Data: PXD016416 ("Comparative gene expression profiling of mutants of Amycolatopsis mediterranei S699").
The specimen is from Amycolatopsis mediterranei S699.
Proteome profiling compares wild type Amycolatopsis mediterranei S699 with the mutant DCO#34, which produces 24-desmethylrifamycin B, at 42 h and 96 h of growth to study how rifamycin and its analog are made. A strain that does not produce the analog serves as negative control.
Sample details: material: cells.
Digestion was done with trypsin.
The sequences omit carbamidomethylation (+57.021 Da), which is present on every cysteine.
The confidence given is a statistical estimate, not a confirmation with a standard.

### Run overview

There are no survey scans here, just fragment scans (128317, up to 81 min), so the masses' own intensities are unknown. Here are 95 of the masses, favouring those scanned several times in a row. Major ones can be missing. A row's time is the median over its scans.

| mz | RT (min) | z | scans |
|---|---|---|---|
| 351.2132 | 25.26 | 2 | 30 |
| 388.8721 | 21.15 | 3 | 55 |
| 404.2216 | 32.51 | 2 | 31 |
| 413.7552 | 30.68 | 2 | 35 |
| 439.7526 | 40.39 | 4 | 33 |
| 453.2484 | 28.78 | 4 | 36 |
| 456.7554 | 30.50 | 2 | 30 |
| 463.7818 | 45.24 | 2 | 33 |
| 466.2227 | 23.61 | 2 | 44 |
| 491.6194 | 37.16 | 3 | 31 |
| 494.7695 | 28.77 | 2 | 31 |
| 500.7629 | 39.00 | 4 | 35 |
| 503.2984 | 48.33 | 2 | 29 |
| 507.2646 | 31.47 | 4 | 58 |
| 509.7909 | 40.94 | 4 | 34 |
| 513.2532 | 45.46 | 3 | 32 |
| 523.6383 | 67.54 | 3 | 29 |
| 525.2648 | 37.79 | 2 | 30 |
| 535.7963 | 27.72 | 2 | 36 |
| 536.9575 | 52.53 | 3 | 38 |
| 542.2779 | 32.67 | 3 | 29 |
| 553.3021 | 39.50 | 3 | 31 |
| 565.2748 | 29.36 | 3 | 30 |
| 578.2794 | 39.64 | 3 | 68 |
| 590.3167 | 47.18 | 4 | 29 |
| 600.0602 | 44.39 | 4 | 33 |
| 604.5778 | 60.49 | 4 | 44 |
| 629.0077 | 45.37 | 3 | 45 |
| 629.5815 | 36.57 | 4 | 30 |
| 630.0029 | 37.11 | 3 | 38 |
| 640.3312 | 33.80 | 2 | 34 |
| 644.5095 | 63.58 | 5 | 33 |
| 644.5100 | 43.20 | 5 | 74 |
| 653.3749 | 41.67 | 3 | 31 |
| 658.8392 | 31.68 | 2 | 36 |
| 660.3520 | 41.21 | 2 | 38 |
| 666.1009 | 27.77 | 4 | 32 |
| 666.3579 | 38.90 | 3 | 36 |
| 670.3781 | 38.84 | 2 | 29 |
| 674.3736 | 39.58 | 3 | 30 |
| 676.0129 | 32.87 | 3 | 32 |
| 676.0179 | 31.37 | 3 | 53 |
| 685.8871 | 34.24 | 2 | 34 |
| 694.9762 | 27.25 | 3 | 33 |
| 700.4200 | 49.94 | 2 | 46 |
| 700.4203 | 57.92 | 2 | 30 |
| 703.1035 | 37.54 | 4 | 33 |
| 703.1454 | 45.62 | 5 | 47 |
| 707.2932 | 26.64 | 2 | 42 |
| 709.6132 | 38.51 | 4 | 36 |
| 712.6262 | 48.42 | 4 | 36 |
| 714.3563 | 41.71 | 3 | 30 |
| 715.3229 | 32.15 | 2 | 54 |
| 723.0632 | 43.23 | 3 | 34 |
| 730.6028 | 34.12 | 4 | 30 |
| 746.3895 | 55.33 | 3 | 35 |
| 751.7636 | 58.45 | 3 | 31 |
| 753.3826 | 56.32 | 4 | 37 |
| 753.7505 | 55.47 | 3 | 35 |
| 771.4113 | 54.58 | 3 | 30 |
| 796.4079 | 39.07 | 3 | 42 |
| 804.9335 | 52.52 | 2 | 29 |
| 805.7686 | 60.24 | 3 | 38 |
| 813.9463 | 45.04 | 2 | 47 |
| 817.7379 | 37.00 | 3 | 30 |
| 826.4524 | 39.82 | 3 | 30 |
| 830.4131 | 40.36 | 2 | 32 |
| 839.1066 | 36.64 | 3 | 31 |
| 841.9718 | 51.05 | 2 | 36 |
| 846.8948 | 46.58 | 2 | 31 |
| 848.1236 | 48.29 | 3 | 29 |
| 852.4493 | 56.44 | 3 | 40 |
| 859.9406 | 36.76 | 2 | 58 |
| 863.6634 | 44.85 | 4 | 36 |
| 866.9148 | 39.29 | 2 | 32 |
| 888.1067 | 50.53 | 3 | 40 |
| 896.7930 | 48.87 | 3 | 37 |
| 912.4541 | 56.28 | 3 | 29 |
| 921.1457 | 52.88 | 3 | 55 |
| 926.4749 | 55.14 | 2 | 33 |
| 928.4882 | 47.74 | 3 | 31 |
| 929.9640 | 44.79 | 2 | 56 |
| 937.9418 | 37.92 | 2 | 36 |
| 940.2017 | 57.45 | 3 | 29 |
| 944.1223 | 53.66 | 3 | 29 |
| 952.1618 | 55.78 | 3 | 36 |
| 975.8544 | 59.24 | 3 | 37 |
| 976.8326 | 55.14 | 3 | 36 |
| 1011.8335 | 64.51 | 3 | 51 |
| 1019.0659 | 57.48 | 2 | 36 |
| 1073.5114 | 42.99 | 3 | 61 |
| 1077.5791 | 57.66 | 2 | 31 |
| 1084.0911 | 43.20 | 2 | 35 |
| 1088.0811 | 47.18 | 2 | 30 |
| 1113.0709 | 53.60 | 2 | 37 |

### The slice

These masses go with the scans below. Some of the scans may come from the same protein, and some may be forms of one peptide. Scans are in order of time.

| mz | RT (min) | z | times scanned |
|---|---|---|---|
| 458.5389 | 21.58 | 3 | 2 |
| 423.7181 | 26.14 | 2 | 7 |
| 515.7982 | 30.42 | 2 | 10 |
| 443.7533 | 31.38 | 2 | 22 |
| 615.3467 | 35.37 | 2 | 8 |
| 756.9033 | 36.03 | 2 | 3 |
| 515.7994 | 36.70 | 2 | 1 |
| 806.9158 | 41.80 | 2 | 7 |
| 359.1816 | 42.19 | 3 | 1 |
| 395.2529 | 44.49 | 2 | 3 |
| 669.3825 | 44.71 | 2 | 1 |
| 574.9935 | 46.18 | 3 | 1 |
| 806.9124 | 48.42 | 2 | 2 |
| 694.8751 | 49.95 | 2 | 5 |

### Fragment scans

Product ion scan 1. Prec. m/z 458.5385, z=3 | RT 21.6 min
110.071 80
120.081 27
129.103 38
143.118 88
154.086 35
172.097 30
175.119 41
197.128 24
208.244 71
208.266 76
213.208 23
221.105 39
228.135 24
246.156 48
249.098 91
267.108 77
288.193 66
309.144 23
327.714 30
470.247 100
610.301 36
Annotation:
y1	175.119
y4	470.247
y5^2+	309.144
b2	267.108
b2-H2O	249.098
Imm-H	110.071
Imm-F	120.081
Rank 1: EHFGGTAGM(ox)GHTR
P(correct): 90%
From: Glutamine--fructose-6-phosphate aminotransferase [isomerizing] (glmS, A0A9R0NRC8)

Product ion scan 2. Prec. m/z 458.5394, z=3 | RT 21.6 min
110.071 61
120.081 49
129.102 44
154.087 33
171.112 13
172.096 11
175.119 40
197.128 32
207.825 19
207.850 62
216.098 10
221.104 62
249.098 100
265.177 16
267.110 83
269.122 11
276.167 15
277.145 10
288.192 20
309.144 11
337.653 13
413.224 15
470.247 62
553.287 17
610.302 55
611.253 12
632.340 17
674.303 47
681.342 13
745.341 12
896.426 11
The same precursor as scan 1 and at about the same time. The peaks in common include scan 1's b2, y1, y4 and y5^2+.
Annotation:
y1	175.119
y2	276.167
y3	413.224
y4	470.247
y5^2+	309.144
y6	674.303
y6^2+	337.653
y7	745.341
b2	267.110
y5-CH4SO	553.287
y5-CH4SO^2+	277.145
y6-CH4SO	610.302
y7-CH4SO	681.342
b2-H2O	249.098
b6-H2O	611.253
GGT internal	216.098
Imm-H	110.071
Imm-F	120.081
Rank 1: EHFGGTAGM(ox)GHTR
P(correct): 99%
From: Glutamine--fructose-6-phosphate aminotransferase [isomerizing] (glmS, A0A9R0NRC8)

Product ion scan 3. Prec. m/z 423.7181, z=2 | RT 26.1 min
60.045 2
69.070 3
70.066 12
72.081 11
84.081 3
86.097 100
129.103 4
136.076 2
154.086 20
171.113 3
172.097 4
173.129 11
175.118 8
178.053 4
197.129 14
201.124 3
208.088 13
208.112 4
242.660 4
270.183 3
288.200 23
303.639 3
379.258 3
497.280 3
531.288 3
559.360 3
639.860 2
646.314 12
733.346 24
Annotation:
y1	175.118
y2	288.200
y4	531.288
y5	646.314
y6	733.346
b2	201.124
a2	173.129
Imm-S	60.045
Imm-L/I	86.097
Rank 1: ISDQDLR
P(correct): 98%
From: Glutamine--fructose-6-phosphate aminotransferase [isomerizing] (glmS, A0A9R0NRC8)

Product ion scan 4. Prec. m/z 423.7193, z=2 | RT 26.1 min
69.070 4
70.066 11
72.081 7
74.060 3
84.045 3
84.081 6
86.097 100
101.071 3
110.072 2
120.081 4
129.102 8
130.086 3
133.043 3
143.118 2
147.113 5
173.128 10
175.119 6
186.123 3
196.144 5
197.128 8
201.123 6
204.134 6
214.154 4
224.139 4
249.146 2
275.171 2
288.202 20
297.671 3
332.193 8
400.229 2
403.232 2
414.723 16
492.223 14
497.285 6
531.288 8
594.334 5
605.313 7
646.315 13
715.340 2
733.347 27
Same precursor as scan 3 and at about the same time. Recurring here: scan 3's b2, y1, y2, y4, y5 and y6.
Annotation:
y1	175.119
y2	288.202
y3	403.232
y4	531.288
y5	646.315
y6	733.347
b2	201.123
y6-H2O	715.340
a2	173.128
Imm-Q-NH3	84.045
Imm-L/I	86.097
Imm-Q	101.071
Rank 1: ISDQDLR
P(correct): 99%
From: Glutamine--fructose-6-phosphate aminotransferase [isomerizing] (glmS, A0A9R0NRC8)

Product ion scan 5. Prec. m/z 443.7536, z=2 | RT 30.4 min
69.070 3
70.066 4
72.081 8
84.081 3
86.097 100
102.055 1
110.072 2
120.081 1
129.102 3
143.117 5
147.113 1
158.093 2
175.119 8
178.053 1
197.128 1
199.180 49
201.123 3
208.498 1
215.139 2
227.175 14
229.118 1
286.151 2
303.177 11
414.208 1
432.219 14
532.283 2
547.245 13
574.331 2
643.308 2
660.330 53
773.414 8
Annotation:
y1	175.119
y2	303.177
y3	432.219
y4	547.245
y5	660.330
y6	773.414
b2	227.175
y1-NH3	158.093
y2-NH3	286.151
y3-H2O	414.208
y5-NH3	643.308
a2	199.180
LD-CO internal	201.123
LD internal	229.118
Imm-L/I	86.097
Imm-E	102.055
Rank 1: IILDEQR
P(correct): 99%
From: Glutamine--fructose-6-phosphate aminotransferase [isomerizing] (glmS, A0A9R0NRC8)

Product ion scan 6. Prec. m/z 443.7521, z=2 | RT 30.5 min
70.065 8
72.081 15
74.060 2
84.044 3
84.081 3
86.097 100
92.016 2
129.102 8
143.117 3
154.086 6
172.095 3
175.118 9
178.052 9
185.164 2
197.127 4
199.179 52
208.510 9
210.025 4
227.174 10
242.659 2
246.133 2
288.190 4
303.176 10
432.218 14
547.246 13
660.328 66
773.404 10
The same precursor as scan 5 and at about the same time. Shared peaks include that scan's b2, y1, y2, y3, y4 and y5.
Annotation:
y1	175.118
y2	303.176
y3	432.218
y4	547.246
y5	660.328
b2	227.174
a2	199.179
Imm-E-H2O	84.044
Imm-L/I	86.097
Rank 1: IILDEQR
P(correct): 99%
From: Glutamine--fructose-6-phosphate aminotransferase [isomerizing] (glmS, A0A9R0NRC8)

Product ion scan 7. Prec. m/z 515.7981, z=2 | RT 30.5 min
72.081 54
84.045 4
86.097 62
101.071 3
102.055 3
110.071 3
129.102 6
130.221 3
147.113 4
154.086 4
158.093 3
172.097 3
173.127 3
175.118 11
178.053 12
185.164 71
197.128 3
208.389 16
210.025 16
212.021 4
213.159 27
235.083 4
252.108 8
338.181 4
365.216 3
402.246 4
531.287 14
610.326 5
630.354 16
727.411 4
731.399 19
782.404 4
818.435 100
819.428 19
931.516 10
Annotation:
y1	175.118
y3	402.246
y4	531.287
y5	630.354
y6	731.399
y7	818.435
y8	931.516
b2	213.159
y1-NH3	158.093
a2	185.164
Imm-V	72.081
Imm-E-H2O	84.045
Imm-L/I	86.097
Imm-Q	101.071
Imm-E	102.055
Rank 1: VLSTVEQVR
P(correct): 99%
From: Glutamine--fructose-6-phosphate aminotransferase [isomerizing] (glmS, A0A9R0NRC8)

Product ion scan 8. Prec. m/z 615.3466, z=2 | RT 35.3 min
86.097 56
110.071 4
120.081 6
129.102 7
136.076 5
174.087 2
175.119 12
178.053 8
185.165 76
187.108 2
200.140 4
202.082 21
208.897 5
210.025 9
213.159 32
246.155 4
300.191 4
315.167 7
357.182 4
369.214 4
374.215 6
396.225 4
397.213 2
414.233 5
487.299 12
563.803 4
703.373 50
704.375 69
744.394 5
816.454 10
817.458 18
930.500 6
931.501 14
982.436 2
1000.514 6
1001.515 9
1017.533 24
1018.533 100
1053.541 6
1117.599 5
Annotation:
y1	175.119
y2	246.155
y3	374.215
y4	487.299
y6	703.373
y7	816.454
y8	930.500
y9	1017.533
b2	213.159
b3	300.191
b4	414.233
y9-NH3	1000.514
b4-H2O	396.225
b4-NH3	397.213
a2	185.165
SN-CO internal	174.087
VS internal	187.108
SN internal	202.082
SNI internal	315.167
Imm-L/I	86.097
Rank 1: LVSNISEIQAR
P(correct): 99%
From: Glutamine--fructose-6-phosphate aminotransferase [isomerizing] (glmS, A0A9R0NRC8)

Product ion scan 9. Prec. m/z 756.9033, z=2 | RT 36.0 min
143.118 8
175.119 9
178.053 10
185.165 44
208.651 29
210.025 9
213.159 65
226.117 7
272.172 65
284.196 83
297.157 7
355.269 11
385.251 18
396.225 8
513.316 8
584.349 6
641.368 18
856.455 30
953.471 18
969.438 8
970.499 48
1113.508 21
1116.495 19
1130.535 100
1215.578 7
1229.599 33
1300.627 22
Annotation:
y1	175.119
y2	272.172
y3	385.251
y4	513.316
y5	584.349
y6	641.368
y8	856.455
y9	970.499
y10	1130.535
y11	1229.599
y12	1300.627
b2	213.159
b3	284.196
y9-NH3	953.471
y10-NH3	1113.508
a2	185.165
Rank 1: VLAVCNTNGAQIPR
P(correct): 99%
From: Glutamine--fructose-6-phosphate aminotransferase [isomerizing] (glmS, A0A9R0NRC8)

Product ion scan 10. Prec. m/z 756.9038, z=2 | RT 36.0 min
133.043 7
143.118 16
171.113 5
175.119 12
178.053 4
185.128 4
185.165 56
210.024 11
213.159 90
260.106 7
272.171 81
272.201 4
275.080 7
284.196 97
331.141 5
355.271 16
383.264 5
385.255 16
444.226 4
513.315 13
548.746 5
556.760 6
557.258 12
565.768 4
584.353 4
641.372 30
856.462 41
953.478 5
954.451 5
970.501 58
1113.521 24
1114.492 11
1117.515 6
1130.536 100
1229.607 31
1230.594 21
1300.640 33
Same precursor as scan 9 and at about the same time. Shared peaks include that scan's y4, y5, y6, y8, y9, y10, y11 and y12.
Annotation:
y1	175.119
y2	272.171
y3	385.255
y4	513.315
y5	584.353
y6	641.372
y8	856.462
y9	970.501
y10	1130.536
y10^2+	565.768
y11	1229.607
y12	1300.640
b2	213.159
b3	284.196
b4	383.264
y9-NH3	953.478
y10-NH3	1113.521
y10-H2O^2+	556.760
y10-NH3^2+	557.258
a2	185.165
a4	355.271
AV-CO internal	143.118
AV internal	171.113
LA internal	185.128
VC internal	260.106
CN internal	275.080
AVC internal	331.141
LAVC internal	444.226
Imm-C(cam)	133.043
Rank 1: VLAVCNTNGAQIPR
P(correct): 99%
From: Glutamine--fructose-6-phosphate aminotransferase [isomerizing] (glmS, A0A9R0NRC8)

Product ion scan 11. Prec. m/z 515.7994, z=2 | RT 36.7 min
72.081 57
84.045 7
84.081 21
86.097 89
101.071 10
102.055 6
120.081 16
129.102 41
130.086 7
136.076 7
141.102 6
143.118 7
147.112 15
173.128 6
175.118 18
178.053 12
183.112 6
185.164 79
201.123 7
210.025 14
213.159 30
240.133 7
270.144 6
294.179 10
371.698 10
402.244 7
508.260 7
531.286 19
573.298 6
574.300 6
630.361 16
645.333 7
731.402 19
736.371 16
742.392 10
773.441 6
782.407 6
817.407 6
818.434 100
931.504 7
The same precursor as scan 7, but 6 min later. Shared peaks include scan 7's b2, y1, y3, y4, y5, y6 and y7.
Annotation:
y1	175.118
y3	402.244
y4	531.286
y5	630.361
y6	731.402
y7	818.434
b2	213.159
a2	185.164
LS-CO internal	173.128
LS-H2O internal	183.112
LS internal	201.123
Imm-V	72.081
Imm-E-H2O	84.045
Imm-L/I	86.097
Imm-Q	101.071
Imm-E	102.055
Rank 1: VLSTVEQVR
P(correct): 99%
From: Glutamine--fructose-6-phosphate aminotransferase [isomerizing] (glmS, A0A9R0NRC8)

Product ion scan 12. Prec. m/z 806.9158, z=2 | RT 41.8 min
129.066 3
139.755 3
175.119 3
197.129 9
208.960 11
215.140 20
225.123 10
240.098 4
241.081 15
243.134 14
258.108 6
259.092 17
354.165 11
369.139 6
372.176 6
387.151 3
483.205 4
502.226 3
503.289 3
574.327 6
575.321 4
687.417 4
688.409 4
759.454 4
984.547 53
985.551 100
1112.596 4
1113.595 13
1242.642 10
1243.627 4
Annotation:
y1	175.119
y4	503.289
y5	574.327
y6	687.417
y9	984.547
y10	1112.596
b2	243.134
b3	372.176
b2-H2O	225.123
b3-H2O	354.165
b4-H2O	483.205
a2	215.140
EEQ-H2O internal	369.139
EEQ internal	387.151
Rank 1: EIEEQPEALANTLR
P(correct): 99%
From: Glutamine--fructose-6-phosphate aminotransferase [isomerizing] (glmS, A0A9R0NRC8)

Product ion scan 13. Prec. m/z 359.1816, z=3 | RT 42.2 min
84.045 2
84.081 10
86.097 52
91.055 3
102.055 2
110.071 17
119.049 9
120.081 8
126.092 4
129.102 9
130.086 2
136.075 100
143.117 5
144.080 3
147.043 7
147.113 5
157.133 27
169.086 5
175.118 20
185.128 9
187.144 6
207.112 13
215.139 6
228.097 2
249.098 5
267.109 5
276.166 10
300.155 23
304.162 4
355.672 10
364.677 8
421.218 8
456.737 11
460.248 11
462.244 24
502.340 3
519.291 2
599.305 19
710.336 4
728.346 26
Annotation:
y1	175.118
y2	276.166
y3	462.244
y4	599.305
y4^2+	300.155
y5	728.346
y5^2+	364.677
y6^2+	421.218
y7^2+	456.737
y5-H2O	710.336
y5-H2O^2+	355.672
a2	207.112
AI-CO internal	157.133
AI internal	185.128
EH-H2O internal	249.098
EH internal	267.109
Imm-E-H2O	84.045
Imm-L/I	86.097
Imm-E	102.055
Imm-H	110.071
Imm-Y	136.075
Rank 1: YAIEHWTR
P(correct): 99%
From: Glutamine--fructose-6-phosphate aminotransferase [isomerizing] (glmS, A0A9R0NRC8)

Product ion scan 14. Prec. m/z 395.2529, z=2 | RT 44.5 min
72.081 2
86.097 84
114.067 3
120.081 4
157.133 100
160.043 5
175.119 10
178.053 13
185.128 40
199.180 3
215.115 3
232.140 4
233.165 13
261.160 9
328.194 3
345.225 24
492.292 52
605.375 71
Annotation:
y1	175.119
y2	232.140
y3	345.225
y4	492.292
y5	605.375
b2	185.128
y2-NH3	215.115
y3-NH3	328.194
a2	157.133
LF-CO internal	233.165
LF internal	261.160
Imm-L/I	86.097
Imm-F	120.081
Rank 1: AILFLGR
P(correct): 99%
From: Glutamine--fructose-6-phosphate aminotransferase [isomerizing] (glmS, A0A9R0NRC8)

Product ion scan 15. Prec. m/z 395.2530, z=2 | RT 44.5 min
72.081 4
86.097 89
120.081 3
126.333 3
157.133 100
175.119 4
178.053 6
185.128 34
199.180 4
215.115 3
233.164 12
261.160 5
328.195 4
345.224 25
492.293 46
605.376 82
The same precursor as scan 14 and at about the same time. Shared peaks include scan 14's b2, y1, y3, y4 and y5.
Annotation:
y1	175.119
y3	345.224
y4	492.293
y5	605.376
b2	185.128
y2-NH3	215.115
y3-NH3	328.195
a2	157.133
LF-CO internal	233.164
LF internal	261.160
Imm-L/I	86.097
Imm-F	120.081
Rank 1: AILFLGR
P(correct): 98%
From: Glutamine--fructose-6-phosphate aminotransferase [isomerizing] (glmS, A0A9R0NRC8)

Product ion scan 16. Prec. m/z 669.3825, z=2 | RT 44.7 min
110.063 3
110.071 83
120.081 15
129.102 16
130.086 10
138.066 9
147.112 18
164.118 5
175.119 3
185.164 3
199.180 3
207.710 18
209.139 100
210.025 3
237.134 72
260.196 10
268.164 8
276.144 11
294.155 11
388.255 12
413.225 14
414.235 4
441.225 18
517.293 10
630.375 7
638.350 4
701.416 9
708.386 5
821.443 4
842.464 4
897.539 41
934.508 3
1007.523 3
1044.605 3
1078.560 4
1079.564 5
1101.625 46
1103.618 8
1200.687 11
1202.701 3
Annotation:
y1	147.112
y2	260.196
y4	388.255
y5	517.293
y6	630.375
y7	701.416
y9	897.539
y10	1044.605
y11	1101.625
y12	1200.687
b2	237.134
b3	294.155
b4	441.225
b7	708.386
b10	1007.523
b11	1078.560
y1-H2O	129.102
y1-NH3	130.086
b3-H2O	276.144
a2	209.139
a4	413.225
PVA internal	268.164
Imm-H	110.071
Imm-F	120.081
b11 13C	1079.564
Rank 1: HVGFPVALEGALK
P(correct): 99%
From: Glutamine--fructose-6-phosphate aminotransferase [isomerizing] (glmS, A0A9R0NRC8)

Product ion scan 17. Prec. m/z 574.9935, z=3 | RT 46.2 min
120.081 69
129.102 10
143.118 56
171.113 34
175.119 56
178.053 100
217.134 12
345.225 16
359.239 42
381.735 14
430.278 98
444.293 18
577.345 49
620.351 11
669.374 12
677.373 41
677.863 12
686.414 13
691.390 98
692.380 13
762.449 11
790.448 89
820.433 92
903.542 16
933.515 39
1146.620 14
Annotation:
y1	175.119
y3	359.239
y4	430.278
y5	577.345
y6	691.390
y7	820.433
y8	933.515
y12^2+	677.863
b2	171.113
b6	620.351
b7	677.373
b8	790.448
b9	903.542
b11	1146.620
a2	143.118
Imm-F	120.081
Rank 1: VAVVHNGIIENFAALR
P(correct): 99%
From: Glutamine--fructose-6-phosphate aminotransferase [isomerizing] (glmS, A0A9R0NRC8)

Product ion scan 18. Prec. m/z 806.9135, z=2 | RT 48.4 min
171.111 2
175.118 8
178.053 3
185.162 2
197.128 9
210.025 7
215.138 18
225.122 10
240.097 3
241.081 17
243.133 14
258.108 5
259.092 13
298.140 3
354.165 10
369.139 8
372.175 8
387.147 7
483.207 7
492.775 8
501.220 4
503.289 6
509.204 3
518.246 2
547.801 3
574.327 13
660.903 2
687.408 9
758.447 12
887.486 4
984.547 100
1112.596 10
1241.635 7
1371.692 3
Same precursor as scan 12, but 7 min later. Recurring here: scan 12's b2, b3, y1, y4, y5, y6, y9 and y10.
Annotation:
y1	175.118
y4	503.289
y5	574.327
y6	687.408
y7	758.447
y8	887.486
y9	984.547
y9^2+	492.775
y10	1112.596
y11	1241.635
b2	243.133
b3	372.175
b4	501.220
y10-H2O^2+	547.801
b2-H2O	225.122
b3-H2O	354.165
b4-H2O	483.207
a2	215.138
EQ-H2O internal	240.097
EE-H2O internal	241.081
EQ internal	258.108
EE internal	259.092
PEA internal	298.140
EEQ-H2O internal	369.139
EEQ internal	387.147
Rank 1: EIEEQPEALANTLR
P(correct): 99%
From: Glutamine--fructose-6-phosphate aminotransferase [isomerizing] (glmS, A0A9R0NRC8)

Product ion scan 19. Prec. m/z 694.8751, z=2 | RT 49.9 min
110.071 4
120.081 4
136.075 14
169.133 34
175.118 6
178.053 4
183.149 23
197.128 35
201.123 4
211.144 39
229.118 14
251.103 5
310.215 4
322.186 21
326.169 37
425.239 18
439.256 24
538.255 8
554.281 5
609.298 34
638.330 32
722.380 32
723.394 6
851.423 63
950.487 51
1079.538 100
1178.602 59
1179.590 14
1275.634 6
Annotation:
y1	175.118
y2	322.186
y4	538.255
y5	609.298
y6	722.380
y7	851.423
y8	950.487
y9	1079.538
y10	1178.602
y11^2+	638.330
b2	211.144
b3	310.215
b4	439.256
a2	183.149
PV-CO internal	169.133
PV internal	197.128
VE-CO internal	201.123
VE internal	229.118
PVE internal	326.169
PVEV internal	425.239
PVEVE internal	554.281
Imm-F	120.081
Rank 1: LPVEVELASEFR
P(correct): 99%
From: Glutamine--fructose-6-phosphate aminotransferase [isomerizing] (glmS, A0A9R0NRC8)

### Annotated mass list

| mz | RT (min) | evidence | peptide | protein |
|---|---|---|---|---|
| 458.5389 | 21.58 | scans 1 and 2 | EHFGGTAGM(ox)GHTR | glmS |
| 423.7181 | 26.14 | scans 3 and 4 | ISDQDLR | glmS |
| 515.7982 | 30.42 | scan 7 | VLSTVEQVR | glmS |
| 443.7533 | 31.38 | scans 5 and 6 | IILDEQR | glmS |
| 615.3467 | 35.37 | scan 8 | LVSNISEIQAR | glmS |
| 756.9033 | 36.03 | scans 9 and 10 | VLAVCNTNGAQIPR | glmS |
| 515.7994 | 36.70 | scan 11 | VLSTVEQVR | glmS |
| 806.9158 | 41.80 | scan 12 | EIEEQPEALANTLR | glmS |
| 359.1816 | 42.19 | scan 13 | YAIEHWTR | glmS |
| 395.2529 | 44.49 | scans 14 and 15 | AILFLGR | glmS |
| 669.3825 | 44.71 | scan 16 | HVGFPVALEGALK | glmS |
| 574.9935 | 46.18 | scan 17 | VAVVHNGIIENFAALR | glmS |
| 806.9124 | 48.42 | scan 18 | EIEEQPEALANTLR | glmS |
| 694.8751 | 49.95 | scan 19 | LPVEVELASEFR | glmS |

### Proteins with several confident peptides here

- Scans 1, 2, 3, 4, 5, 6, 7, 8, 9, 10, 11, 12, 13, 14, 15, 16, 17, 18 and 19: 12 peptides of Glutamine--fructose-6-phosphate aminotransferase [isomerizing] (glmS, A0A9R0NRC8). These scans cover residues 65-77, 99-114, 264-277, 285-298, 320-339, 377-390, 455-463, 474-493 and 541-551 of its 620 residues.